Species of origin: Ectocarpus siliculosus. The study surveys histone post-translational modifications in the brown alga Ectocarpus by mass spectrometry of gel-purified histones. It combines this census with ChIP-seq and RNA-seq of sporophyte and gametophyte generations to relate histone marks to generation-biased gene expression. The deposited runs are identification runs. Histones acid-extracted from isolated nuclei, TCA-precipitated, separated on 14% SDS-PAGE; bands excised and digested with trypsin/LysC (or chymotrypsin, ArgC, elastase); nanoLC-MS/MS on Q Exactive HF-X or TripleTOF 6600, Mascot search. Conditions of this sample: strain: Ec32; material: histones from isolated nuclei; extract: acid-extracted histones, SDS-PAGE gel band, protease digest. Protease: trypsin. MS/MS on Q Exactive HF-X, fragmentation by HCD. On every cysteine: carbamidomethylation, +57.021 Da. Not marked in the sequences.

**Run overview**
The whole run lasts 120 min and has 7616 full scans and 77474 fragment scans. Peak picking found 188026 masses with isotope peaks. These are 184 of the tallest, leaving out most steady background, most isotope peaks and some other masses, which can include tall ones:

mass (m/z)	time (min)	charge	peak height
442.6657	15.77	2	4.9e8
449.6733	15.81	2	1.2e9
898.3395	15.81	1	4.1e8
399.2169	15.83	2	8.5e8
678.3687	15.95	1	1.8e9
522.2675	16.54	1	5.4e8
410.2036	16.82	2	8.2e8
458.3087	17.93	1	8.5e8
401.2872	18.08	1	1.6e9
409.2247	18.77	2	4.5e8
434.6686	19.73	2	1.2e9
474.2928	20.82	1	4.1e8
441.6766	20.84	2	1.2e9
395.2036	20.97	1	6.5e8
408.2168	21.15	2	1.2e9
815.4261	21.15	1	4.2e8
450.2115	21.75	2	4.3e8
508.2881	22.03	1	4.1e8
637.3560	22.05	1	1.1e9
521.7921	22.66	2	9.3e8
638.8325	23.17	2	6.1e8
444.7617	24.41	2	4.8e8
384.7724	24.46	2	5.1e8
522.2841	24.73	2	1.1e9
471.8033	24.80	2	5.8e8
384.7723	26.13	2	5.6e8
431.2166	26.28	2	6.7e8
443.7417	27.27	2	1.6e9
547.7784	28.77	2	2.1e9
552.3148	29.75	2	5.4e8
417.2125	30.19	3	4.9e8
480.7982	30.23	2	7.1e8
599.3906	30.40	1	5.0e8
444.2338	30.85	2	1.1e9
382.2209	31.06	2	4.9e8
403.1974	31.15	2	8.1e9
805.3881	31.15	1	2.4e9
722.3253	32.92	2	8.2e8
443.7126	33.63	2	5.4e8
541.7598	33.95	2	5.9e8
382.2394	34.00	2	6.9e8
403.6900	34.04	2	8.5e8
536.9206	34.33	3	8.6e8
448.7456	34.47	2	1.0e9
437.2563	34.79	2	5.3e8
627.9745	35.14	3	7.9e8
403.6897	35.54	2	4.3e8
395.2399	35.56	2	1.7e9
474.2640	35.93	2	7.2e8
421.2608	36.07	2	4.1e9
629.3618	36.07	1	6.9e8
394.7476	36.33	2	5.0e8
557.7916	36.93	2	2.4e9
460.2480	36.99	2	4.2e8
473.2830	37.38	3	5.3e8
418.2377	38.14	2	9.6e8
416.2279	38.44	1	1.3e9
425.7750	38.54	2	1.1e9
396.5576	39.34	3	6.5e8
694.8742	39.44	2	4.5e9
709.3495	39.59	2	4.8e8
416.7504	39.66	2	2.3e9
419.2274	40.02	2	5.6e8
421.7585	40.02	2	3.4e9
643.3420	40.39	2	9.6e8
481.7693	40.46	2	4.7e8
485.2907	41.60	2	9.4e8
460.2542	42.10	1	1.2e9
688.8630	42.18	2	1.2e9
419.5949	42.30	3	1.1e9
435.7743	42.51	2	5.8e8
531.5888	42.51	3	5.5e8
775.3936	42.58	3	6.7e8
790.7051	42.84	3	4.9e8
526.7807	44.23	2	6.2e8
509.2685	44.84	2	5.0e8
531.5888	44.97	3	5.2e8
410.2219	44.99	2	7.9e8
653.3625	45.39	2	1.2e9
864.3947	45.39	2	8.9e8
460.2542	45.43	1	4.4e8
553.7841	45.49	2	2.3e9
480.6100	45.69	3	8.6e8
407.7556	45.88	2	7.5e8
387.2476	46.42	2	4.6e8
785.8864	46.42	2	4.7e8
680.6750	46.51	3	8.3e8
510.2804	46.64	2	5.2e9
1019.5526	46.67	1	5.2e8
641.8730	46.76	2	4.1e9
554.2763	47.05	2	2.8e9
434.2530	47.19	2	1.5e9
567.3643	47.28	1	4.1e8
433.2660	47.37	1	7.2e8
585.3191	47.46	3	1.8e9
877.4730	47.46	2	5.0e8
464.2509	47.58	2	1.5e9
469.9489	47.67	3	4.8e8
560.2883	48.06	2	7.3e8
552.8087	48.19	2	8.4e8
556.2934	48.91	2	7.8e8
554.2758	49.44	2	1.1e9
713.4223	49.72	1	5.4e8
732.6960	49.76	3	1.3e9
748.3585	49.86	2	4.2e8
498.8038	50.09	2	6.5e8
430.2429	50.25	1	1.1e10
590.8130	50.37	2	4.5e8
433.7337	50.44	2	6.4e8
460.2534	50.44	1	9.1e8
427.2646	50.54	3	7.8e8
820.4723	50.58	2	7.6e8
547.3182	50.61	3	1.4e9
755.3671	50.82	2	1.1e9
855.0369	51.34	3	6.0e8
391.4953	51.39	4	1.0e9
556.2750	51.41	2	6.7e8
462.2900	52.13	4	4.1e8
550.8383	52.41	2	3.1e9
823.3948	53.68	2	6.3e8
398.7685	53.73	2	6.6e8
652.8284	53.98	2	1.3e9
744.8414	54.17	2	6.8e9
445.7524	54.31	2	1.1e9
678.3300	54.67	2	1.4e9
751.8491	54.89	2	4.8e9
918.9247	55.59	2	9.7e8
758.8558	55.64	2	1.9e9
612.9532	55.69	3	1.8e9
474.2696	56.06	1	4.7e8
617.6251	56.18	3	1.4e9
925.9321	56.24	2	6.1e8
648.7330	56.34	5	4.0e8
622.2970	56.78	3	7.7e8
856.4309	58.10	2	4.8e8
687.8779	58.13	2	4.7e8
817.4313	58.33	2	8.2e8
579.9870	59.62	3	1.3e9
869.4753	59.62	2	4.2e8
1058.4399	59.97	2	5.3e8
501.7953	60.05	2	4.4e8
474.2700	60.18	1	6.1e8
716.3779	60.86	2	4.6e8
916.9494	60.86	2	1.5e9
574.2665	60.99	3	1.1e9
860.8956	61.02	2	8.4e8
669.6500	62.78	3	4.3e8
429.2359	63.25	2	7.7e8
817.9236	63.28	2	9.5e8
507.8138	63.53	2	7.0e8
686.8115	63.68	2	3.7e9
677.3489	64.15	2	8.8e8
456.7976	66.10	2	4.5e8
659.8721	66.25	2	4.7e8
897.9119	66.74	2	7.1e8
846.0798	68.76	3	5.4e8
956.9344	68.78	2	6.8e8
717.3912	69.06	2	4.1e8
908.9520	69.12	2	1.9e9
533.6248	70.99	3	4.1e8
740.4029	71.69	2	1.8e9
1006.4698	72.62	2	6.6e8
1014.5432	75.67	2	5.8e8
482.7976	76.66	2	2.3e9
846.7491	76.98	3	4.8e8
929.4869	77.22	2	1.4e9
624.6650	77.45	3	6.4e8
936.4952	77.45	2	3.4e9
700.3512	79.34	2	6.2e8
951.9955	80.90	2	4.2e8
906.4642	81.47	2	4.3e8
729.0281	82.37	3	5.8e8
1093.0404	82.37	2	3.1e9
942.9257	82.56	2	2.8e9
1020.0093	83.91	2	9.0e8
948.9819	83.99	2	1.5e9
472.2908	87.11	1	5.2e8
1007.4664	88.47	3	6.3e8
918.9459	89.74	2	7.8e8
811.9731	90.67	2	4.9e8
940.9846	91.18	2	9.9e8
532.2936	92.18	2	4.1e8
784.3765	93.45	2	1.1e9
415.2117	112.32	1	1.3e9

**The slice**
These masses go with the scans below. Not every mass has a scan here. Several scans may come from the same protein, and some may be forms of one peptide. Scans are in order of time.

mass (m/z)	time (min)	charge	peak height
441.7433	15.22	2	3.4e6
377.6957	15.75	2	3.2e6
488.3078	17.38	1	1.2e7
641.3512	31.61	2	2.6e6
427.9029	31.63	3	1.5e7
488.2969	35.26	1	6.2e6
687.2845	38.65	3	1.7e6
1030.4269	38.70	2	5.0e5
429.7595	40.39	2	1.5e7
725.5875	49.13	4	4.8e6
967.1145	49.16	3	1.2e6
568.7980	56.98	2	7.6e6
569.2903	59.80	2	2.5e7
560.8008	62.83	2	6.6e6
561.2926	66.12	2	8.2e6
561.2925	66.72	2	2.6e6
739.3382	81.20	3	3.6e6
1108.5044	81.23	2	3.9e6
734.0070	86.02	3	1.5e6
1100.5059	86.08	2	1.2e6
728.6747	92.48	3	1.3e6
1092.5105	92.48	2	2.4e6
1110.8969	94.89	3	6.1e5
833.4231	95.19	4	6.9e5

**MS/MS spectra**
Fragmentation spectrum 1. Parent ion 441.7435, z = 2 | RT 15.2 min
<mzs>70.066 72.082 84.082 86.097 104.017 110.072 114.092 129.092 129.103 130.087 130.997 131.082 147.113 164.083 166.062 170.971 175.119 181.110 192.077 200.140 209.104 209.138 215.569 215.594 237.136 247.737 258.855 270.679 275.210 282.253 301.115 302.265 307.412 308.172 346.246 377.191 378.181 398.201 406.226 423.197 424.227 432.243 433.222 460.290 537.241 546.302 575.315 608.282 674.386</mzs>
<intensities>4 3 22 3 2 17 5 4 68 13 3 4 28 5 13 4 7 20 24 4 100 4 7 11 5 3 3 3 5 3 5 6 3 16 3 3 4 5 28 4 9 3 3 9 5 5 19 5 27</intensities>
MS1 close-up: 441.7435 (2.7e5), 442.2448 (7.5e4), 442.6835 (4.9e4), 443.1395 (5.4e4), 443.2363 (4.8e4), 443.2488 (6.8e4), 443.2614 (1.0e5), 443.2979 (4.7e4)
Peaks accounted for: 147.113 [y1]; 275.210 [y2]; 346.246 [y3]; 460.290 [y5]; 575.315 [y6]; 674.386 [y7]; 406.226 [y8 2+]; 209.104 [b2]; 308.172 [b3]; 423.197 [b4]; 537.241 [b6]; 608.282 [b7]; 129.103 [y1-H2O]; 130.087 [y1-NH3]; 181.110 [a2]; 200.140 [internal-AK]; 209.138 [internal-HV-CO]; 237.136 [internal-HV]; 301.115 [internal-DGGA]; 72.082 [imm(V)]; 84.082 [imm(K-NH3)]; 110.072 [imm(H)]
Proposed sequence: AHVDGGAKK
Assignment confidence: 0.99

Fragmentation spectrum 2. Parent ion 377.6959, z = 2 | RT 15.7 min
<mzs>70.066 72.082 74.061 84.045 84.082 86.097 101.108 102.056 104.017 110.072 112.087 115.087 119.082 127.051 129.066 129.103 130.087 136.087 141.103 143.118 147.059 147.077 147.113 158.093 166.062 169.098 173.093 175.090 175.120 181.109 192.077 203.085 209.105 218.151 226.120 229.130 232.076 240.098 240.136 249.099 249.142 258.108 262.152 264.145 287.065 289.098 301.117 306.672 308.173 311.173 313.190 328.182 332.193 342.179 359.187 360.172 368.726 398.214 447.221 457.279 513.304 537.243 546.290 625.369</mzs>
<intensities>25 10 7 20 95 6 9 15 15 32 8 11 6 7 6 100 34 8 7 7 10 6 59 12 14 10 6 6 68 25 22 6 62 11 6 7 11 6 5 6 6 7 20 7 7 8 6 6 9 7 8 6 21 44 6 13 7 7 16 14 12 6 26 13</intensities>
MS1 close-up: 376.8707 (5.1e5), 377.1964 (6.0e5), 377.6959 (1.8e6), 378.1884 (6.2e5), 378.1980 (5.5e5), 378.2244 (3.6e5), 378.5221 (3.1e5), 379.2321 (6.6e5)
Relative to scan 1, this peptide measures about 128.10 Da lighter. The peaks in common include scan 1's b2, b3, b6 and y1. Moved by the same mass, divided by the ion's charge: scan 1's y3 to 218.151 (y2 here), y5 to 332.193 (y4 here), y6 to 447.221 (y5 here), y7 to 546.290 (y6 here), y8 2+ to 342.179 (y7 2+ here).
Peaks accounted for: 147.113 [y1]; 218.151 [y2]; 332.193 [y4]; 447.221 [y5]; 546.290 [y6]; 342.179 [y7 2+]; 209.105 [b2]; 308.173 [b3]; 537.243 [b6]; 129.103 [y1-H2O]; 130.087 [y1-NH3]; 181.109 [a2]; 301.117 [internal-DGGA]; 72.082 [imm(V)]; 84.082 [imm(K-NH3)]; 101.108 [imm(K)]; 110.072 [imm(H)]
Proposed sequence: AHVDGGAK
Assignment confidence: 0.99

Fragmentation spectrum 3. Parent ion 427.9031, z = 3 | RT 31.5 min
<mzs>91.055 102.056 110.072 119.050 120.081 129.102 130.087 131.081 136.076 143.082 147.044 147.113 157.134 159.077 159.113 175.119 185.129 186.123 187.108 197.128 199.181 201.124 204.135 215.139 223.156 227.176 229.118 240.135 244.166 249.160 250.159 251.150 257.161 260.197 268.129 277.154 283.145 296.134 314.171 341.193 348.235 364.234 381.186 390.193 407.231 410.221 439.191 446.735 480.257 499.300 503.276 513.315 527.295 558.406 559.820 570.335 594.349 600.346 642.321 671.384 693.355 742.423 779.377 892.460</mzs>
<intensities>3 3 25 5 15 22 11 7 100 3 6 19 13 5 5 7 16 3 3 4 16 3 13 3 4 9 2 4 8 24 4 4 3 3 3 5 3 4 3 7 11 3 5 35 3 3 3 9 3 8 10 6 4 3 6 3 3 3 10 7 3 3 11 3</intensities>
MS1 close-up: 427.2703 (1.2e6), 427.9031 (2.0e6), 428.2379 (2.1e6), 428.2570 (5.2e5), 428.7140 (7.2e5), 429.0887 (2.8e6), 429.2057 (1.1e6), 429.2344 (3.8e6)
Peaks accounted for: 147.113 [y1]; 204.135 [y2]; 341.193 [y3]; 527.295 [y5]; 642.321 [y6]; 779.377 [y7]; 390.193 [y7 2+]; 892.460 [y8]; 446.735 [y8 2+]; 503.276 [y9 2+]; 559.820 [y10 2+]; 277.154 [b2]; 129.102 [y1-H2O]; 130.087 [y1-NH3]; 186.123 [y2-H2O]; 187.108 [y2-NH3]; 381.186 [y7-H2O 2+]; 249.160 [a2]; 199.181 [internal-LL-CO]; 223.156 [internal-IH-CO]; 227.176 [internal-LL]; 251.150 [internal-IH]; 364.234 [internal-LIH]; 439.191 [internal-HDSV]; 110.072 [imm(H)]; 136.076 [imm(Y)]
Proposed sequence: YLLIHDSVHGK
Assignment confidence: 0.99

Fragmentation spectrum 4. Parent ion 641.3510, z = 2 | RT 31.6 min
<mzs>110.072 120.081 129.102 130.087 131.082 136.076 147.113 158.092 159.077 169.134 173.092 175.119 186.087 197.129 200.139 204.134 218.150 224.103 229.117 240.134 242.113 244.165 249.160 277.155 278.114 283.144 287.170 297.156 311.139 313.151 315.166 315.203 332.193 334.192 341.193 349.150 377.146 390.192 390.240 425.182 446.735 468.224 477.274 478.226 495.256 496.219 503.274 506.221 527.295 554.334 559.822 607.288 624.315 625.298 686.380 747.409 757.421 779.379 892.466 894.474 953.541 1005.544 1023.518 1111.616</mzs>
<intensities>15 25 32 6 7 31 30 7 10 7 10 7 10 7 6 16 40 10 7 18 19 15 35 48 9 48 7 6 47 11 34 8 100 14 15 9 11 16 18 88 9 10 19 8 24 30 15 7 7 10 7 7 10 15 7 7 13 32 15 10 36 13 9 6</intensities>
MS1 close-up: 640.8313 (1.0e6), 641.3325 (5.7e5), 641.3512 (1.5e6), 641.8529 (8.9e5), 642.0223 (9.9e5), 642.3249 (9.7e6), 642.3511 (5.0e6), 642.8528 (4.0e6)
The same neutral mass as scan 3, at another charge and at about the same time. Shared peaks include that scan's y3, y5, y7, y7 2+, y8, y8 2+, y9 2+ and y10 2+.
Peaks accounted for: 147.113 [y1]; 204.134 [y2]; 341.193 [y3]; 527.295 [y5]; 779.379 [y7]; 390.192 [y7 2+]; 892.466 [y8]; 446.735 [y8 2+]; 1005.544 [y9]; 503.274 [y9 2+]; 559.822 [y10 2+]; 277.155 [b2]; 390.240 [b3]; 129.102 [y1-H2O]; 130.087 [y1-NH3]; 624.315 [y6-H2O]; 625.298 [y6-NH3]; 313.151 [y6-NH3 2+]; 249.160 [a2]; 110.072 [imm(H)]; 136.076 [imm(Y)]
Proposed sequence: YLLIHDSVHGK
Assignment confidence: 0.99

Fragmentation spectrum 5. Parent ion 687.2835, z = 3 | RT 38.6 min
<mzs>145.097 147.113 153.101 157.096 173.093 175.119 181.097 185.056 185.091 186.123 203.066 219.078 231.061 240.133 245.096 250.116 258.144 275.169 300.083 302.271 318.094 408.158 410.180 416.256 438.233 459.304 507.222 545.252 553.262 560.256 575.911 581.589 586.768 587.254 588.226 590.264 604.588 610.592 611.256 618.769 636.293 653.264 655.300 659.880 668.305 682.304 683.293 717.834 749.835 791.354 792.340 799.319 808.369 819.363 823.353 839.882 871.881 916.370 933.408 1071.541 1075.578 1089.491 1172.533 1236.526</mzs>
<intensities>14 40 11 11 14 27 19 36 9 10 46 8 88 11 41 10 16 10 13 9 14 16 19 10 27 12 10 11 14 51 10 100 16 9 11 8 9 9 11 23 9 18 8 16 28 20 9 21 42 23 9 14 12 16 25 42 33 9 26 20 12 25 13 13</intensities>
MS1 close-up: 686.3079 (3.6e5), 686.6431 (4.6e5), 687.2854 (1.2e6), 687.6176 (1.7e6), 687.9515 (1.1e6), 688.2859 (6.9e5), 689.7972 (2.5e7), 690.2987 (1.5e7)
Peaks accounted for: 147.113 [y1]; 275.169 [y2]; 438.233 [y3]; 553.262 [y4]; 682.304 [y5]; 819.363 [y6]; 410.180 [y6 2+]; 933.408 [y7]; 1089.491 [y9]; 545.252 [y9 2+]; 1236.526 [y10]; 618.769 [y10 2+]; 668.305 [y11 2+]; 749.835 [y12 2+]; 823.353 [y13 2+]; 871.881 [y14 2+]; 581.589 [y14 3+]; 231.061 [b2]; 318.094 [b3]; 258.144 [y2-NH3]; 916.370 [y7-NH3]; 1172.533 [y10-CH4SO]; 586.768 [y10-CH4SO 2+]; 717.834 [y12-CH4SO 2+]; 791.354 [y13-CH4SO 2+]; 839.882 [y14-CH4SO 2+]; 300.083 [b3-H2O]; 203.066 [a2]; 157.096 [internal-GV]; 185.091 [internal-SP]; 245.096 [internal-PM[Oxidation]]; 408.158 [internal-PM[Oxidation]Y]
Proposed sequence: DDSPM[Oxidation]YVM[Oxidation]GVNHEDYQK
Assignment confidence: 0.99

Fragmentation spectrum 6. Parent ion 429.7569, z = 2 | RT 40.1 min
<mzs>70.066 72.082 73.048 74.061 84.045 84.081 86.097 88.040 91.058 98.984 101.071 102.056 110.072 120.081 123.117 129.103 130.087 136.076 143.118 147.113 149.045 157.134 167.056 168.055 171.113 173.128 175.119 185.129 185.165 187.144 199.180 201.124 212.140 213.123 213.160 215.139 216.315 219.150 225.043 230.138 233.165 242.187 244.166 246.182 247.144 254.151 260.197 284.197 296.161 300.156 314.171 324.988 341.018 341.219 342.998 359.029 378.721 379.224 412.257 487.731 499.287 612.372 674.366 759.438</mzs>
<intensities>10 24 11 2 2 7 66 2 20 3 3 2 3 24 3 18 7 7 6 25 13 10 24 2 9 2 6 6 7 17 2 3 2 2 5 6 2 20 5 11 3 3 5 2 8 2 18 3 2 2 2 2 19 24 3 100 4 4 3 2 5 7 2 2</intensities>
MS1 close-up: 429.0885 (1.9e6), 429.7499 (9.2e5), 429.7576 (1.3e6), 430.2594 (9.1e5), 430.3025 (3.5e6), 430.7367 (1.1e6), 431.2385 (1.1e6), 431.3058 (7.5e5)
Peaks accounted for: 147.113 [y1]; 244.166 [y2]; 341.219 [y3]; 412.257 [y4]; 499.287 [y5]; 612.372 [y6]; 759.438 [y7]; 247.144 [b2]; 129.103 [y1-H2O]; 130.087 [y1-NH3]; 219.150 [a2]; 70.066 [imm(P)]; 72.082 [imm(V)]; 84.081 [imm(K-NH3)]; 86.097 [imm(L/I)]; 120.081 [imm(F)]
Proposed sequence: VFISAPPK
Assignment confidence: 0.99

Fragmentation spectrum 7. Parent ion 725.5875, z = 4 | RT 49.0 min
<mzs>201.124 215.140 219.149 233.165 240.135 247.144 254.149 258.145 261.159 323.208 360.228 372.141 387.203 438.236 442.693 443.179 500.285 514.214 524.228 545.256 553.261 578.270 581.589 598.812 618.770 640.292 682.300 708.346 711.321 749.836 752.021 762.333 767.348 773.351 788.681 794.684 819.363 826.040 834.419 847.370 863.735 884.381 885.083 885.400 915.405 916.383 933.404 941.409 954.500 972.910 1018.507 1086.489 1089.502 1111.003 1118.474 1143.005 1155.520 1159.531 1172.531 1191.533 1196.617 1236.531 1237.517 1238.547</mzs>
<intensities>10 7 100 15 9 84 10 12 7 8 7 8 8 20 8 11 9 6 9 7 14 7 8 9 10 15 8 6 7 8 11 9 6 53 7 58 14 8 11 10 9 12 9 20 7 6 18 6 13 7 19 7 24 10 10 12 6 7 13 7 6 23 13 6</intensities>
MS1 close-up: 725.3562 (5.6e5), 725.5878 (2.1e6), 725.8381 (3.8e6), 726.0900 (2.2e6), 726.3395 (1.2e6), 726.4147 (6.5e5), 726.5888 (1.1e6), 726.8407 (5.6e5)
Against scan 5, this peptide measures about 839.49 Da heavier. The peaks in common include that scan's y6, y7, y9, y9 2+, y10, y10 2+, y12 2+ and y14 3+.
Peaks accounted for: 438.236 [y3]; 553.261 [y4]; 682.300 [y5]; 819.363 [y6]; 933.404 [y7]; 1089.502 [y9]; 545.256 [y9 2+]; 1236.531 [y10]; 618.770 [y10 2+]; 749.836 [y12 2+]; 581.589 [y14 3+]; 972.910 [y16 2+]; 1143.005 [y19 2+]; 762.333 [y19 3+]; 1191.533 [y20 2+]; 794.684 [y20 3+]; 847.370 [y22 3+]; 247.144 [b2]; 360.228 [b3]; 258.145 [y2-NH3]; 916.383 [y7-NH3]; 1172.531 [y10-CH4SO]; 1111.003 [y19-CH4SO 2+]; 1159.531 [y20-CH4SO 2+]; 500.285 [b5-H2O]; 219.149 [a2]; 201.124 [internal-IS]; 233.165 [internal-FI-CO]; 261.159 [internal-FI]; 323.208 [internal-PPK]; 640.292 [internal-PPKDDS]
Proposed sequence: VFISAPPKDDSPM[Oxidation]YVM[Oxidation]GVNHEDYQK
Assignment confidence: 0.99

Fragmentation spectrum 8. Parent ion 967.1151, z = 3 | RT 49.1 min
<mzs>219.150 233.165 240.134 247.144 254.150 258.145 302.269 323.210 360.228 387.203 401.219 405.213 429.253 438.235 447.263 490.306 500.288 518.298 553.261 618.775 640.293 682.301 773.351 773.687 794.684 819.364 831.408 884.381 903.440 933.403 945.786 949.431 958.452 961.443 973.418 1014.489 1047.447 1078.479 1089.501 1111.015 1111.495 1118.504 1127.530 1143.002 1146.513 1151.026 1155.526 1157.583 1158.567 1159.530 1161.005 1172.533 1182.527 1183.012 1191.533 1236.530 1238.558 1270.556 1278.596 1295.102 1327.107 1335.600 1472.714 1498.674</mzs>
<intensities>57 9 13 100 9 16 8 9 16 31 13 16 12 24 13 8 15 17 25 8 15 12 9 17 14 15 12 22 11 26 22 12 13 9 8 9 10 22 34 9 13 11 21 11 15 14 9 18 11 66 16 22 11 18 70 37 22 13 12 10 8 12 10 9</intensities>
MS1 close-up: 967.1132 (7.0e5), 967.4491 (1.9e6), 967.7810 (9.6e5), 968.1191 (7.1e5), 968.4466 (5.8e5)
Same neutral mass as scan 7, in a different charge state and at about the same time. Recurring here: scan 7's y5, y6, y7, y9, y10, y10 2+, y19 2+ and y20 2+.
Peaks accounted for: 438.235 [y3]; 553.261 [y4]; 682.301 [y5]; 819.364 [y6]; 933.403 [y7]; 1089.501 [y9]; 1236.530 [y10]; 618.775 [y10 2+]; 1335.600 [y11]; 1498.674 [y12]; 1143.002 [y19 2+]; 1191.533 [y20 2+]; 1270.556 [y22 2+]; 1327.107 [y23 2+]; 247.144 [b2]; 360.228 [b3]; 447.263 [b4]; 518.298 [b5]; 1157.583 [b11]; 258.145 [y2-NH3]; 1172.533 [y10-CH4SO]; 1159.530 [y20-CH4SO 2+]; 1182.527 [y20-H2O 2+]; 1183.012 [y20-NH3 2+]; 1238.558 [y22-CH4SO 2+]; 1295.102 [y23-CH4SO 2+]; 429.253 [b4-H2O]; 500.288 [b5-H2O]; 219.150 [a2]; 490.306 [a5]; 945.786 [precursor-CH4SO 3+]; 961.443 [precursor-NH3 3+]; 323.210 [internal-PPK]; 640.293 [internal-PPKDDS]
Proposed sequence: VFISAPPKDDSPM[Oxidation]YVM[Oxidation]GVNHEDYQK
Assignment confidence: 0.99

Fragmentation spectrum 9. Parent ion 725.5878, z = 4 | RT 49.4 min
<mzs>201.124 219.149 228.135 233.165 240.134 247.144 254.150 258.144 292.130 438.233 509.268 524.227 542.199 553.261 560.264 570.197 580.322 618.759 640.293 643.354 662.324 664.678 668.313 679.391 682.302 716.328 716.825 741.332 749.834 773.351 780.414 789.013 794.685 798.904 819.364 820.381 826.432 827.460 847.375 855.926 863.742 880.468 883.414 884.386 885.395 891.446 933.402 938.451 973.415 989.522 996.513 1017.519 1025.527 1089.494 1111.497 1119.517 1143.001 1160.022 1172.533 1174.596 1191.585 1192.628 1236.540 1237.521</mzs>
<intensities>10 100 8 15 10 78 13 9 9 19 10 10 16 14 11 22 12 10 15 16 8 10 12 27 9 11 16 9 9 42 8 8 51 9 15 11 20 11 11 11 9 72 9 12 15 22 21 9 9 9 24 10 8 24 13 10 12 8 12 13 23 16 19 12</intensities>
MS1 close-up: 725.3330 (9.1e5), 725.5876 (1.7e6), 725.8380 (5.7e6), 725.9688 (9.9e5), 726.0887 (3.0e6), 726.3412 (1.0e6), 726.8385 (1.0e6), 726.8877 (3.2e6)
Same precursor as scan 7 and at about the same time. The peaks in common include that scan's y7, y9, y10, y10 2+, y12 2+, y19 2+, y20 3+ and y22 3+.
Peaks accounted for: 438.233 [y3]; 553.261 [y4]; 682.302 [y5]; 819.364 [y6]; 933.402 [y7]; 1089.494 [y9]; 1236.540 [y10]; 618.759 [y10 2+]; 668.313 [y11 2+]; 749.834 [y12 2+]; 1143.001 [y19 2+]; 794.685 [y20 3+]; 847.375 [y22 3+]; 247.144 [b2]; 258.144 [y2-NH3]; 1172.533 [y10-CH4SO]; 741.332 [y12-NH3 2+]; 219.149 [a2]; 640.293 [internal-PPKDDS]
Proposed sequence: VFISAPPKDDSPM[Oxidation]YVM[Oxidation]GVNHEDYQK
Assignment confidence: 0.99

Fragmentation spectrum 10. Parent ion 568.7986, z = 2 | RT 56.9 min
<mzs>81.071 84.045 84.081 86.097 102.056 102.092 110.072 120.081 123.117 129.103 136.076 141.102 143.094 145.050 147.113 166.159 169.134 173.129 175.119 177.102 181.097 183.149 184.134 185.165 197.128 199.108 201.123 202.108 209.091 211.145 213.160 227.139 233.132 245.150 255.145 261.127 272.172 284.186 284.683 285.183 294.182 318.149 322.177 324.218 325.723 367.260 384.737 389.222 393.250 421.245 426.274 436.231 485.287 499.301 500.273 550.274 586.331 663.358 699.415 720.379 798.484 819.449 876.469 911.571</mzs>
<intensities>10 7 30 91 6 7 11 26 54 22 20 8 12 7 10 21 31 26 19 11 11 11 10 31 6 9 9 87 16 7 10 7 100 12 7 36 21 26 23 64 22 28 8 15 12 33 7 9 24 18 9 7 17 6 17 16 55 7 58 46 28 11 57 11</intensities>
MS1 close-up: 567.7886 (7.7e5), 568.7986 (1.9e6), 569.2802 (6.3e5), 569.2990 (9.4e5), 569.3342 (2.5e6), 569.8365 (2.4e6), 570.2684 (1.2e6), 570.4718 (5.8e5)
Peaks accounted for: 175.119 [y1]; 436.231 [y4]; 550.274 [y5]; 663.358 [y6]; 720.379 [y7]; 819.449 [y8]; 876.469 [y9]; 261.127 [b2]; 318.149 [b3]; 197.128 [b2-CH4SO]; 233.132 [a2]; 86.097 [imm(L/I)]; 120.081 [imm(F)]
Proposed sequence: M[Oxidation]IGVGINGFGR
Assignment confidence: 0.99
Likely interfering peptide: EPIVISNIPR (2+, m/z 569.33): 272.172 [y2]; 499.301 [y4]; 586.331 [y5]; 699.415 [y6]; 798.484 [y7]; 911.571 [y8]

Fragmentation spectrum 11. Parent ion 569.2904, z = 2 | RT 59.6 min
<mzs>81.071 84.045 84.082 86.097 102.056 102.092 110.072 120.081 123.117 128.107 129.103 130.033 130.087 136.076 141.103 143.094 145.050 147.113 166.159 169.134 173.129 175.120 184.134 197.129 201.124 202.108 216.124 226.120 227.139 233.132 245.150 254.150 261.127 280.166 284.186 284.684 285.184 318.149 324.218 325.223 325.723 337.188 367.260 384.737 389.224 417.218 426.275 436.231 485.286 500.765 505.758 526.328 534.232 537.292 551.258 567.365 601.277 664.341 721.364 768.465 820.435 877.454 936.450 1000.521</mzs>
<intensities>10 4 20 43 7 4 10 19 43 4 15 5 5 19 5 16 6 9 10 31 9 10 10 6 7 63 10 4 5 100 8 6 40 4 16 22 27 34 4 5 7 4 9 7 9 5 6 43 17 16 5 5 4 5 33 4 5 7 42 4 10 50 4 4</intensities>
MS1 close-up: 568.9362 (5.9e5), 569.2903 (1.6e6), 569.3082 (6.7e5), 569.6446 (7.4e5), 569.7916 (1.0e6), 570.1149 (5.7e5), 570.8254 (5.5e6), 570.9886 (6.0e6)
Relative to scan 10, the neutral mass is about 0.98 Da heavier. Shared peaks include that scan's b2, b3, y1 and y4. Moved by the same mass: scan 10's y5 to 551.258, y6 to 664.341, y7 to 721.364, y8 to 820.435, y9 to 877.454.
Peaks accounted for: 175.120 [y1]; 436.231 [y4]; 551.258 [y5]; 664.341 [y6]; 721.364 [y7]; 820.435 [y8]; 877.454 [y9]; 261.127 [b2]; 318.149 [b3]; 417.218 [b4]; 534.232 [y5-NH3]; 197.129 [b2-CH4SO]; 254.150 [b3-CH4SO]; 233.132 [a2]; 389.224 [a4]; 537.292 [precursor-CH4SO 2+]; 86.097 [imm(L/I)]; 120.081 [imm(F)]
Proposed sequence: M[Oxidation]IGVGIN[Deamidated]GFGR
Assignment confidence: 0.99

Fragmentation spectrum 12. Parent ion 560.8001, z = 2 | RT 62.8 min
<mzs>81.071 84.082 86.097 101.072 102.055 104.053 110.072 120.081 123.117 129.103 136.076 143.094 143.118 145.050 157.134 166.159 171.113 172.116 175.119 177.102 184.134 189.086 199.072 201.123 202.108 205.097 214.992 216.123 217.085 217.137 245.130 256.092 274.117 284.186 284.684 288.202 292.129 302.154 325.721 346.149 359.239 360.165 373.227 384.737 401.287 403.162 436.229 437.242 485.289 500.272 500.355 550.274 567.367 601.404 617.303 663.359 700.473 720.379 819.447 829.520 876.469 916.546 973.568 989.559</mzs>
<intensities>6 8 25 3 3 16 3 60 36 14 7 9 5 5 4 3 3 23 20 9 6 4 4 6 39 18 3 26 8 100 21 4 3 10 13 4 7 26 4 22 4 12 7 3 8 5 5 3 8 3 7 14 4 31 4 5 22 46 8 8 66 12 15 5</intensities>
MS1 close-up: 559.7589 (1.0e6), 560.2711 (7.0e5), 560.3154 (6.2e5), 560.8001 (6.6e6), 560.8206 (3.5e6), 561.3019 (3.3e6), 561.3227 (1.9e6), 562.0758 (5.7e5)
Against scan 10, the neutral mass is about 16.00 Da lighter. The peaks in common include that scan's y1, y4, y5, y6, y7, y8 and y9. Shifted by that mass: scan 10's b2 to 245.130, b3 to 302.154.
Peaks accounted for: 175.119 [y1]; 436.229 [y4]; 550.274 [y5]; 663.359 [y6]; 720.379 [y7]; 819.447 [y8]; 876.469 [y9]; 989.559 [y10]; 245.130 [b2]; 302.154 [b3]; 217.137 [a2]; 143.118 [internal-IG-CO]; 171.113 [internal-IG]; 86.097 [imm(L/I)]; 104.053 [imm(M)]; 120.081 [imm(F)]
Proposed sequence: MIGVGINGFGR
Assignment confidence: 0.99
Likely interfering peptide: FGSEVTVLIR (2+, m/z 560.82): 205.097 [b2]; 288.202 [y2]; 292.129 [b3]; 401.287 [y3]; 500.355 [y4]; 601.404 [y5]; 700.473 [y6]; 829.520 [y7]; 916.546 [y8]; 973.568 [y9]

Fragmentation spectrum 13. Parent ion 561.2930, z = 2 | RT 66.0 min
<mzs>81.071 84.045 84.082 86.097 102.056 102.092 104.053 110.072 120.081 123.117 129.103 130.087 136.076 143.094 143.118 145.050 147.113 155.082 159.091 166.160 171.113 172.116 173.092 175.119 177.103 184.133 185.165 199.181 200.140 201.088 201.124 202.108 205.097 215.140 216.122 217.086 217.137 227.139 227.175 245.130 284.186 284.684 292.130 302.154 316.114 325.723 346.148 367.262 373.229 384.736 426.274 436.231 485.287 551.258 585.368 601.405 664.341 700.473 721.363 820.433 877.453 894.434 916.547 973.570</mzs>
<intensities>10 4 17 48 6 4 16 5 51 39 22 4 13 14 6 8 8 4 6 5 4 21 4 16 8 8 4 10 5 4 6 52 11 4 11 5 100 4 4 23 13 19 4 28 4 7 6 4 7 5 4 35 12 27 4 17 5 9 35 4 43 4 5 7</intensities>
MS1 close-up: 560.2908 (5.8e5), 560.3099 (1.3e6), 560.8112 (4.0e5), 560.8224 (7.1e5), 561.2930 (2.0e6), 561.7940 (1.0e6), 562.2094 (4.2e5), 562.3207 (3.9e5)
Compared with scan 12, the neutral mass is about 0.99 Da heavier. The peaks in common include that scan's b2, b3, y1 and y4. Shifted by that mass: scan 12's y5 to 551.258, y6 to 664.341, y7 to 721.363, y8 to 820.433, y9 to 877.453.
Peaks accounted for: 175.119 [y1]; 436.231 [y4]; 551.258 [y5]; 664.341 [y6]; 721.363 [y7]; 820.433 [y8]; 877.453 [y9]; 245.130 [b2]; 302.154 [b3]; 217.137 [a2]; 143.118 [internal-IG-CO]; 171.113 [internal-IG]; 177.103 [internal-GF-CO]; 205.097 [internal-GF]; 86.097 [imm(L/I)]; 104.053 [imm(M)]; 120.081 [imm(F)]
Proposed sequence: MIGVGIN[Deamidated]GFGR
Assignment confidence: 0.99

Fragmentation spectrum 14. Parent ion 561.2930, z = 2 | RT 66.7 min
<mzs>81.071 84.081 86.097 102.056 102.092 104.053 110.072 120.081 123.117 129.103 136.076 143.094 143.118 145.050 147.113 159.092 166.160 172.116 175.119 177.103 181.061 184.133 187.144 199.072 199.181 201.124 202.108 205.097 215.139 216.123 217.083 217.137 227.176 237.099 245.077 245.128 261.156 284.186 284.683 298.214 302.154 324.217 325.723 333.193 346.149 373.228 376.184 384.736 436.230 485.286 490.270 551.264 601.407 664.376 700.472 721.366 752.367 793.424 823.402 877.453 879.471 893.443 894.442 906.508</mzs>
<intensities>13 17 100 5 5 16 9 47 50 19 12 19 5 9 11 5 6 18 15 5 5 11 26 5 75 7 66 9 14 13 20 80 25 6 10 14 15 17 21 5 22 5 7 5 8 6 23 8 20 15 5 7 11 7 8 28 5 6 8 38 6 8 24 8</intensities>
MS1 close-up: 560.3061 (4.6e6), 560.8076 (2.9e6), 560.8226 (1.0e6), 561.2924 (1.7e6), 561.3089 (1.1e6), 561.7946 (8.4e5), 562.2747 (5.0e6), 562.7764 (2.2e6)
The same precursor as scan 13. Shared peaks include that scan's b3, y1, y4, y7 and y9.
Peaks accounted for: 175.119 [y1]; 436.230 [y4]; 721.366 [y7]; 877.453 [y9]; 302.154 [b3]; 217.137 [a2]; 86.097 [imm(L/I)]; 104.053 [imm(M)]; 120.081 [imm(F)]
Proposed sequence: MIGVGIN[Deamidated]GFGR
Assignment confidence: 0.85
Close rivals: something else (0.15)

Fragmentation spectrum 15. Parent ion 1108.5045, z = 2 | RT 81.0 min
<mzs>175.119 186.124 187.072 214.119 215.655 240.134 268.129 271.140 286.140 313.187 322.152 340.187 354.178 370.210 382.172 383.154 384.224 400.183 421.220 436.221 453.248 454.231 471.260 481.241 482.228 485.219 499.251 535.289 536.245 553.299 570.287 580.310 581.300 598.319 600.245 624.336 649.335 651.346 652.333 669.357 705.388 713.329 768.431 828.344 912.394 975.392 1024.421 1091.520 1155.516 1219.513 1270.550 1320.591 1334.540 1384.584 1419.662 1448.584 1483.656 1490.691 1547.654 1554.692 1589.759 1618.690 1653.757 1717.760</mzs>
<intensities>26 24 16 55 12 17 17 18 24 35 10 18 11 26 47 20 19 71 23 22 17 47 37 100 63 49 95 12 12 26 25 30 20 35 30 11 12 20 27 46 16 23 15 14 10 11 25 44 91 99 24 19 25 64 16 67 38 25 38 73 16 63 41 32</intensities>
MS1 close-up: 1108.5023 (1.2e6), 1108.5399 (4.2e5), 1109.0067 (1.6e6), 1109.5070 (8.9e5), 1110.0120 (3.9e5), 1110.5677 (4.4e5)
Peaks accounted for: 175.119 [y1]; 322.152 [y2]; 485.219 [y3]; 600.245 [y4]; 713.329 [y5]; 975.392 [y7]; 1219.513 [y9]; 1334.540 [y10]; 1448.584 [y11]; 1547.654 [y12]; 1618.690 [y13]; 1717.760 [y14]; 187.072 [b2]; 286.140 [b3]; 400.183 [b4]; 499.251 [b5]; 598.319 [b6]; 669.357 [b7]; 768.431 [b8]; 421.220 [y3-CH4SO]; 536.245 [y4-CH4SO]; 649.335 [y5-CH4SO]; 1155.516 [y9-CH4SO]; 1270.550 [y10-CH4SO]; 1384.584 [y11-CH4SO]; 1483.656 [y12-CH4SO]; 1554.692 [y13-CH4SO]; 1653.757 [y14-CH4SO]; 268.129 [b3-H2O]; 382.172 [b4-H2O]; 383.154 [b4-NH3]; 481.241 [b5-H2O]; 482.228 [b5-NH3]; 580.310 [b6-H2O]; 651.346 [b7-H2O]; 652.333 [b7-NH3]; 471.260 [a5]; 186.124 [internal-VN-CO]; 214.119 [internal-VN]; 271.140 [internal-GVN]; 313.187 [internal-VNV]; 370.210 [internal-GVNV]; 384.224 [internal-NVVA]
Proposed sequence: EGVNVVAVNDPFM[Oxidation]DIDYM[Oxidation]R
Assignment confidence: 0.99

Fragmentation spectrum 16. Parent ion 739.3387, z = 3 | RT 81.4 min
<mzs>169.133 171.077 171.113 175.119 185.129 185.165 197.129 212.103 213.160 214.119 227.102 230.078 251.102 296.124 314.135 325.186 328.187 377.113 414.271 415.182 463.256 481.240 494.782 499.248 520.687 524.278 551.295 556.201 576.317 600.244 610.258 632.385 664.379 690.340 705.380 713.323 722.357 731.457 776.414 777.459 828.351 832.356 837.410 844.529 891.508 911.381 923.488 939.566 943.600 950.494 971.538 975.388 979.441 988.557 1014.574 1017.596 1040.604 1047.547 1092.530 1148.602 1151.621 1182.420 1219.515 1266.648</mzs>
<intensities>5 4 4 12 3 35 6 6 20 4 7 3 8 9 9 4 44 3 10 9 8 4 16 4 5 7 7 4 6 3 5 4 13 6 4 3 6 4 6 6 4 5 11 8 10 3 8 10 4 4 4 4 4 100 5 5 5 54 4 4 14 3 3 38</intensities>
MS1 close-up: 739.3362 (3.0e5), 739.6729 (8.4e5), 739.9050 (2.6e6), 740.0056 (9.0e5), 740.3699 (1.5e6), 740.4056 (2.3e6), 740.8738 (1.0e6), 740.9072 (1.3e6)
The same neutral mass as scan 15, at another charge and at about the same time. Shared peaks include scan 15's b5, y1, y4, y5, y7 and y9.
Peaks accounted for: 175.119 [y1]; 600.244 [y4]; 713.323 [y5]; 828.351 [y6]; 975.388 [y7]; 1219.515 [y9]; 610.258 [y9 2+]; 499.248 [b5]; 481.240 [b5-H2O]
Proposed sequence: EGVNVVAVNDPFM[Oxidation]DIDYM[Oxidation]R
Assignment confidence: 0.90
Likely interfering peptide: LVDYPNILNYVR (2+, m/z 739.90): 213.160 [b2]; 328.187 [b3]; 551.295 [y4]; 664.379 [y5]; 777.459 [y6]; 988.557 [y8]; 1151.621 [y9]; 1266.648 [y10]

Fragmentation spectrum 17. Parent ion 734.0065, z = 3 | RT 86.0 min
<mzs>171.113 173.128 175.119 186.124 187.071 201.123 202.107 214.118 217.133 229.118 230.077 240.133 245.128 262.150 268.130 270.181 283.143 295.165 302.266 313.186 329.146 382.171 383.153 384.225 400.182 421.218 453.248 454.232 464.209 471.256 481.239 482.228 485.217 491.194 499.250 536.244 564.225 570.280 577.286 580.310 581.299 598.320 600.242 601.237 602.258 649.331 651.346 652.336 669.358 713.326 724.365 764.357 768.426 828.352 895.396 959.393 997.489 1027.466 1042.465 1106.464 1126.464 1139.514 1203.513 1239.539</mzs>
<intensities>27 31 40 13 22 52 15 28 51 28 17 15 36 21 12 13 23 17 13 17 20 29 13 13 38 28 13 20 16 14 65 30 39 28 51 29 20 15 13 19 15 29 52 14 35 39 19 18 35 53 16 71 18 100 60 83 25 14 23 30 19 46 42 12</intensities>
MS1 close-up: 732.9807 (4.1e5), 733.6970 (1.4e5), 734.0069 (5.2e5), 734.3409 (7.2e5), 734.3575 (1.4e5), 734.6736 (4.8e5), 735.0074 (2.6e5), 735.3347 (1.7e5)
Against scan 16, this peptide measures about 16.00 Da lighter. Recurring here: scan 16's b5, y1, y4, y5 and y6. Moved by the same mass, divided by the ion's charge: that scan's y7 to 959.393, y9 to 1203.513, y9 2+ to 602.258.
Peaks accounted for: 175.119 [y1]; 485.217 [y3]; 600.242 [y4]; 713.326 [y5]; 828.352 [y6]; 959.393 [y7]; 1106.464 [y8]; 1203.513 [y9]; 602.258 [y9 2+]; 187.071 [b2]; 400.182 [b4]; 499.250 [b5]; 598.320 [b6]; 669.358 [b7]; 768.426 [b8]; 997.489 [b10]; 421.218 [y3-CH4SO]; 536.244 [y4-CH4SO]; 649.331 [y5-CH4SO]; 764.357 [y6-CH4SO]; 895.396 [y7-CH4SO]; 1042.465 [y8-CH4SO]; 1139.514 [y9-CH4SO]; 1027.466 [y18-NH3 2+]; 268.130 [b3-H2O]; 382.171 [b4-H2O]; 383.153 [b4-NH3]; 481.239 [b5-H2O]; 482.228 [b5-NH3]; 580.310 [b6-H2O]; 581.299 [b6-NH3]; 651.346 [b7-H2O]; 652.336 [b7-NH3]; 471.256 [a5]; 171.113 [internal-VA]; 186.124 [internal-VN-CO]; 201.123 [internal-DI-CO]; 214.118 [internal-VN]; 217.133 [internal-PF-CO]; 229.118 [internal-DI]; 230.077 [internal-ND]; 245.128 [internal-PF]; 270.181 [internal-VVA]; 313.186 [internal-VNV]; 329.146 [internal-VND]; 384.225 [internal-NVVA]; 491.194 [internal-DPFM]
Proposed sequence: EGVNVVAVNDPFMDIDYM[Oxidation]R
Assignment confidence: 0.99

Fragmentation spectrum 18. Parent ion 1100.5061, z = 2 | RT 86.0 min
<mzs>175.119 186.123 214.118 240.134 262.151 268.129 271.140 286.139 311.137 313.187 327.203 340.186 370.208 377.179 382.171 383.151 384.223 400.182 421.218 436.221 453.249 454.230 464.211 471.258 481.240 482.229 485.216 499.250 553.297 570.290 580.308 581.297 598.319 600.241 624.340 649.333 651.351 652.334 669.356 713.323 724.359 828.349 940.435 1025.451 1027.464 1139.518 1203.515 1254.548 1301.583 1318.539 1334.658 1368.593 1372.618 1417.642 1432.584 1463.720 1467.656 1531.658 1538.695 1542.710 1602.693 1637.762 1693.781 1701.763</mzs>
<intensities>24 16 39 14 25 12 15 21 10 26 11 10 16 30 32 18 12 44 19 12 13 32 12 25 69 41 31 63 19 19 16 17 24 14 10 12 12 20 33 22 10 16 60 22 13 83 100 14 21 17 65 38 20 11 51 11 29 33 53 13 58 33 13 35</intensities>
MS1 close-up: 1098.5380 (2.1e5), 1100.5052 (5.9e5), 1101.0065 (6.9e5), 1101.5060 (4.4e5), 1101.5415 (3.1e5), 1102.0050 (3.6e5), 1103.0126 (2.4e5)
Same neutral mass as scan 17, in a different charge state and at about the same time. Shared peaks include that scan's b6, b7, y1, y3, y4, y5, y6 and y9.
Peaks accounted for: 175.119 [y1]; 485.216 [y3]; 600.241 [y4]; 713.323 [y5]; 828.349 [y6]; 1203.515 [y9]; 1318.539 [y10]; 1432.584 [y11]; 1531.658 [y12]; 1602.693 [y13]; 1701.763 [y14]; 286.139 [b3]; 400.182 [b4]; 499.250 [b5]; 598.319 [b6]; 669.356 [b7]; 421.218 [y3-CH4SO]; 649.333 [y5-CH4SO]; 1139.518 [y9-CH4SO]; 1254.548 [y10-CH4SO]; 1368.593 [y11-CH4SO]; 1467.656 [y12-CH4SO]; 1538.695 [y13-CH4SO]; 1637.762 [y14-CH4SO]; 1027.464 [y18-NH3 2+]; 268.129 [b3-H2O]; 382.171 [b4-H2O]; 383.151 [b4-NH3]; 481.240 [b5-H2O]; 482.229 [b5-NH3]; 580.308 [b6-H2O]; 581.297 [b6-NH3]; 651.351 [b7-H2O]; 652.334 [b7-NH3]; 471.258 [a5]; 186.123 [internal-VN-CO]; 214.118 [internal-VN]; 271.140 [internal-GVN]; 313.187 [internal-VNV]; 370.208 [internal-GVNV]; 384.223 [internal-NVVA]
Proposed sequence: EGVNVVAVNDPFMDIDYM[Oxidation]R
Assignment confidence: 0.99

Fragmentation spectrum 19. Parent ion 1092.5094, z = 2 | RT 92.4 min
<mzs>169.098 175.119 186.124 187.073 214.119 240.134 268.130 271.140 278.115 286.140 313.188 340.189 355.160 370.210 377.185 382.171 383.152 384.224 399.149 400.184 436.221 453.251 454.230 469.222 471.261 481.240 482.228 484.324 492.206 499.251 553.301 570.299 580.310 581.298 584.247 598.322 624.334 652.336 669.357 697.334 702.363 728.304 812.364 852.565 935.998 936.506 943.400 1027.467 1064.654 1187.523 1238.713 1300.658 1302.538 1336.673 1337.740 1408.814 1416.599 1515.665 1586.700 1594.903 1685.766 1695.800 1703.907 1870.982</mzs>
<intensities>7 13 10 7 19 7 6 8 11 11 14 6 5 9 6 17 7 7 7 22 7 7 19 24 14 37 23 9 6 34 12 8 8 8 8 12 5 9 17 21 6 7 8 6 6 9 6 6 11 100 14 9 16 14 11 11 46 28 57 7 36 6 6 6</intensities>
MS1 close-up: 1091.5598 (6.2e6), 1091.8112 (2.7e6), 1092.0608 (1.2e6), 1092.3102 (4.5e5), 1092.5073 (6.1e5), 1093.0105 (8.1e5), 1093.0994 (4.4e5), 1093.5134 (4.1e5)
Against scan 18, this peptide measures about 15.99 Da lighter. The peaks in common include that scan's b3, b4, b5, b6, b7 and y1. Moved by the same mass: that scan's y3 to 469.222, y4 to 584.247, y5 to 697.334, y6 to 812.364, y9 to 1187.523.
Peaks accounted for: 175.119 [y1]; 469.222 [y3]; 584.247 [y4]; 697.334 [y5]; 812.364 [y6]; 943.400 [y7]; 1187.523 [y9]; 1302.538 [y10]; 1416.599 [y11]; 1515.665 [y12]; 1586.700 [y13]; 1685.766 [y14]; 187.073 [b2]; 286.140 [b3]; 400.184 [b4]; 499.251 [b5]; 598.322 [b6]; 669.357 [b7]; 268.130 [b3-H2O]; 382.171 [b4-H2O]; 383.152 [b4-NH3]; 481.240 [b5-H2O]; 482.228 [b5-NH3]; 580.310 [b6-H2O]; 581.298 [b6-NH3]; 652.336 [b7-NH3]; 186.124 [internal-VN-CO]; 214.119 [internal-VN]; 271.140 [internal-GVN]; 313.188 [internal-VNV]; 370.210 [internal-GVNV]; 384.224 [internal-NVVA]
Proposed sequence: EGVNVVAVNDPFMDIDYMR
Assignment confidence: 0.99

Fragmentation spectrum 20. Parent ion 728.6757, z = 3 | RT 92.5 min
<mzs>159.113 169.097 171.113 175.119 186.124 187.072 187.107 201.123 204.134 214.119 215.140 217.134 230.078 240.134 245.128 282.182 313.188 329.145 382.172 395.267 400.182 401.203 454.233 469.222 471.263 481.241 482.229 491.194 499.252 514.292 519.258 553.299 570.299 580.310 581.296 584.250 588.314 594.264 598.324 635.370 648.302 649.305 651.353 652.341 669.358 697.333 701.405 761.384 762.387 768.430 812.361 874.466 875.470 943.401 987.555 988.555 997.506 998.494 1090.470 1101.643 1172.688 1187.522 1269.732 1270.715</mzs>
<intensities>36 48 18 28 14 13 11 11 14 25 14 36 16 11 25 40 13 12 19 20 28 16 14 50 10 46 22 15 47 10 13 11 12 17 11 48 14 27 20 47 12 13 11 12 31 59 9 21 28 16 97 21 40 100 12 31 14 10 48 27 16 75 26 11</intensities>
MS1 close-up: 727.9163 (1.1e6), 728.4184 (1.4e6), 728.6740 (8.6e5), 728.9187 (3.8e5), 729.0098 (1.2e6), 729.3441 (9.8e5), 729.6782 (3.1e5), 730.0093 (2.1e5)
Same neutral mass as scan 19, in a different charge state and at about the same time. Recurring here: scan 19's b7, y1, y3, y4, y5, y6, y7 and y9.
Peaks accounted for: 175.119 [y1]; 469.222 [y3]; 584.250 [y4]; 697.333 [y5]; 812.361 [y6]; 943.401 [y7]; 1090.470 [y8]; 1187.522 [y9]; 594.264 [y9 2+]; 187.072 [b2]; 400.182 [b4]; 499.252 [b5]; 598.324 [b6]; 669.358 [b7]; 768.430 [b8]; 997.506 [b10]; 382.172 [b4-H2O]; 481.241 [b5-H2O]; 482.229 [b5-NH3]; 580.310 [b6-H2O]; 581.296 [b6-NH3]; 651.353 [b7-H2O]; 171.113 [internal-VA]; 186.124 [internal-VN-CO]; 214.119 [internal-VN]; 217.134 [internal-PF-CO]; 230.078 [internal-ND]; 245.128 [internal-PF]; 313.188 [internal-VNV]; 329.145 [internal-VND]; 491.194 [internal-DPFM]
Proposed sequence: EGVNVVAVNDPFMDIDYMR
Assignment confidence: 0.99
Likely interfering peptide: SVPALLLLEWEGK (2+, m/z 727.92): 187.107 [b2]; 204.134 [y2]; 519.258 [y4]; 648.302 [y5]; 761.384 [y6]; 874.466 [y7]; 987.555 [y8]

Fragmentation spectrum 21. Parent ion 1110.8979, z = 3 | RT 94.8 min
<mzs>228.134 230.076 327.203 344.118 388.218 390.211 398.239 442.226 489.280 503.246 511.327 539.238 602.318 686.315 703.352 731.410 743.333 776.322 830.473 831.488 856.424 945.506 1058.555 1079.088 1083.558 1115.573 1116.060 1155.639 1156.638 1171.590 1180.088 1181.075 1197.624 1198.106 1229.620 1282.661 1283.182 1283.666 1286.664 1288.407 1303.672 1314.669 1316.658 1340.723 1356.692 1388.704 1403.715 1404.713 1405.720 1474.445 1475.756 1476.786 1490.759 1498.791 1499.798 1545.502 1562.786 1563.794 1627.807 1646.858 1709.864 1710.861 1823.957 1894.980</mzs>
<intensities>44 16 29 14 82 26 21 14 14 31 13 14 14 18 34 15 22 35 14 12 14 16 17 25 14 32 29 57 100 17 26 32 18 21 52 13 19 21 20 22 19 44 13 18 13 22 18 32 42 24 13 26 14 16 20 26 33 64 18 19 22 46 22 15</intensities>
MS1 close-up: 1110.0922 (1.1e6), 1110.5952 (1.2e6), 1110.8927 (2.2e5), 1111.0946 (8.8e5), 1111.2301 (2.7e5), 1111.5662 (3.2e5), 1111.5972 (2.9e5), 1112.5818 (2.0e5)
Peaks accounted for: 388.218 [y4]; 503.246 [y5]; 602.318 [y6]; 1058.555 [y10]; 1490.759 [y14]; 1627.807 [y15]; 1115.573 [y21 2+]; 1180.088 [y22 2+]; 1229.620 [y23 2+]; 327.203 [b3]; 442.226 [b4]; 703.352 [b6]; 1314.669 [b24 2+]; 1709.864 [y16-NH3]; 1171.590 [y22-NH3 2+]; 1197.624 [y23-CH4SO 2+]; 539.238 [b5-NH3]; 686.315 [b6-NH3]; 743.333 [b7-NH3]; 856.424 [b8-NH3]; 1083.558 [b10-H2O]; 1356.692 [b25-NH3 2+]; 1405.720 [b26-H2O 2+]
Proposed sequence: VLNDNFGIVEGLMTTVHAM[Oxidation]TINQLTVDGPSK
Assignment confidence: 0.85
Close rivals: something else (0.15)
Likely interfering peptide: VQVALFSATM[Oxidation]PLDVLEVTNR (2+, m/z 1110.09): 228.134 [b2]; 390.211 [y3]; 398.239 [b4]; 489.280 [y4]; 511.327 [b5]; 731.410 [y6]; 830.473 [y7]; 945.506 [y8]; 1155.639 [y10]; 1403.715 [y12]

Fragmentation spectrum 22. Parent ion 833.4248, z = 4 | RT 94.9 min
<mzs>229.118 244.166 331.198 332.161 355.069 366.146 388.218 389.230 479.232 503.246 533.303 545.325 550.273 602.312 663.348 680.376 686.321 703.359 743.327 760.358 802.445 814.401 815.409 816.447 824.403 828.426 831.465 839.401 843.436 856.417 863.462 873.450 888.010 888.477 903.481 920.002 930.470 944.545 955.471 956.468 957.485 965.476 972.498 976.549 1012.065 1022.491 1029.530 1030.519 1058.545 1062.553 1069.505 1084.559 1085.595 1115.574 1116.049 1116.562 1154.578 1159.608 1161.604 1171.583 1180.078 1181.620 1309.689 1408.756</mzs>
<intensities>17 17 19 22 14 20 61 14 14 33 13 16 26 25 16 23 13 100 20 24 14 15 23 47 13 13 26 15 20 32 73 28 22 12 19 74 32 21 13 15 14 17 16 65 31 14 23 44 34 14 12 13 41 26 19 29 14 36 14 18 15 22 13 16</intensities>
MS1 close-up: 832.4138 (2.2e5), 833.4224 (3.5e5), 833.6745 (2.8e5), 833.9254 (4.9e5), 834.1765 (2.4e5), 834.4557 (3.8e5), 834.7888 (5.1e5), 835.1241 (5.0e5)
Same neutral mass as scan 21, in a different charge state and at about the same time. Recurring here: that scan's y4, y5, y6, y10, y21 2+ and y22 2+.
Peaks accounted for: 331.198 [y3]; 388.218 [y4]; 503.246 [y5]; 602.312 [y6]; 703.359 [y7]; 816.447 [y8]; 1058.545 [y10]; 814.401 [y15 2+]; 1030.519 [y19 2+]; 1115.574 [y21 2+]; 1180.078 [y22 2+]; 760.358 [b7]; 873.450 [b8]; 972.498 [b9]; 956.468 [b18 2+]; 1171.583 [y22-NH3 2+]; 686.321 [b6-NH3]; 743.327 [b7-NH3]; 856.417 [b8-NH3]; 955.471 [b9-NH3]
Proposed sequence: VLNDNFGIVEGLMTTVHAM[Oxidation]TINQLTVDGPSK
Assignment confidence: 0.80
Close rivals: VLNDNFGIVEGLM[Oxidation]TTVHAMTINQLTVDGPSK (0.05)

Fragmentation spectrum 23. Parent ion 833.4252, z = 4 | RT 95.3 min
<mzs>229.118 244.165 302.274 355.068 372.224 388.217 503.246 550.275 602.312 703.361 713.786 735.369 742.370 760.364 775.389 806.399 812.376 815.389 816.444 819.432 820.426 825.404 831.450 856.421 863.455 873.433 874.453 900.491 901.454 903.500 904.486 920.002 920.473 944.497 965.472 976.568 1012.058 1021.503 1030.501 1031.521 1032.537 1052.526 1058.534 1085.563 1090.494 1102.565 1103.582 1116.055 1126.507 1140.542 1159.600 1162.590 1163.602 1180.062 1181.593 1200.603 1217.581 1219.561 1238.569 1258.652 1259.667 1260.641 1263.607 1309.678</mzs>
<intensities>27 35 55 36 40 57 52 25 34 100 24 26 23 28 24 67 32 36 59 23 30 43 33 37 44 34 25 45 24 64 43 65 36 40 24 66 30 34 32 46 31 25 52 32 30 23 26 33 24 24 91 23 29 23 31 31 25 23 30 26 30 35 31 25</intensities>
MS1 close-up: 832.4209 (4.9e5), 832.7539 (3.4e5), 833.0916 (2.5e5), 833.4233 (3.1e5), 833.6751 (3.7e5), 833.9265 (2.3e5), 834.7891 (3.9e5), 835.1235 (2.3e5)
Same neutral mass as scan 21, at another charge and at about the same time. A modification may sit on another residue here, which would move the fragments between the two sites. Recurring here: that scan's y4, y5, y6, y10 and y22 2+.
Peaks accounted for: 388.217 [y4]; 503.246 [y5]; 602.312 [y6]; 703.361 [y7]; 816.444 [y8]; 944.497 [y9]; 1058.534 [y10]; 806.399 [y15 2+]; 1030.501 [y19 2+]; 1180.062 [y22 2+]; 760.364 [b7]; 873.433 [b8]; 856.421 [b8-NH3]; 1140.542 [b11-H2O]; 1021.503 [b19-NH3 2+]
Proposed sequence: VLNDNFGIVEGLM[Oxidation]TTVHAMTINQLTVDGPSK
Assignment confidence: 0.75
Close rivals: VLNDNFGIVEGLMTTVHAM[Oxidation]TINQLTVDGPSK (0.15)

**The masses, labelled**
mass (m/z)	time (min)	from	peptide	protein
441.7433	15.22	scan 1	AHVDGGAKK	GAP
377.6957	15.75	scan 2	AHVDGGAK	GAP
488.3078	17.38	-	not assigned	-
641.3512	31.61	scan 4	YLLIHDSVHGK	GAP
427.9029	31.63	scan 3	YLLIHDSVHGK	GAP
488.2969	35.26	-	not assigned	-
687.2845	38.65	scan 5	DDSPM[Oxidation]YVM[Oxidation]GVNHEDYQK	GAP
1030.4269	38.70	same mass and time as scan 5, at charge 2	DDSPM[Oxidation]YVM[Oxidation]GVNHEDYQK	GAP
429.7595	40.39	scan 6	VFISAPPK	GAP
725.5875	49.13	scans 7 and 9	VFISAPPKDDSPM[Oxidation]YVM[Oxidation]GVNHEDYQK	GAP
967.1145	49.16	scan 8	VFISAPPKDDSPM[Oxidation]YVM[Oxidation]GVNHEDYQK	GAP
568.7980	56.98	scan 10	M[Oxidation]IGVGINGFGR	GAP
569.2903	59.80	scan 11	M[Oxidation]IGVGIN[Deamidated]GFGR	GAP
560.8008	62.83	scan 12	MIGVGINGFGR	GAP
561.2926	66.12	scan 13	MIGVGIN[Deamidated]GFGR	GAP
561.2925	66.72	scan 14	MIGVGIN[Deamidated]GFGR	GAP
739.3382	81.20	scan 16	EGVNVVAVNDPFM[Oxidation]DIDYM[Oxidation]R	GAP
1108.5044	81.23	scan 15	EGVNVVAVNDPFM[Oxidation]DIDYM[Oxidation]R	GAP
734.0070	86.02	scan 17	EGVNVVAVNDPFMDIDYM[Oxidation]R	GAP
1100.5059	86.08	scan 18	EGVNVVAVNDPFMDIDYM[Oxidation]R	GAP
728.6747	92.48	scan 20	EGVNVVAVNDPFMDIDYMR	GAP
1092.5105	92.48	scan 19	EGVNVVAVNDPFMDIDYMR	GAP
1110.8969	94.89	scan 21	VLNDNFGIVEGLMTTVHAM[Oxidation]TINQLTVDGPSK	GAP
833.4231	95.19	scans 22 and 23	VLNDNFGIVEGLMTTVHAM[Oxidation]TINQLTVDGPSK (site uncertain)	GAP

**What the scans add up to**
- Scans 1, 2, 3, 4, 5, 6, 7, 8, 9, 10, 11, 12, 13, 14, 15, 16, 17, 18, 19, 20, 21, 22 and 23: 9 peptides of Glyceraldehyde 3-phosphate dehydrogenase alternative name: imm downregulated 12 (GAP, D7FMT2). These scans cover residues 1-11, 24-53, 83-116 and 138-168 of its 314 residues.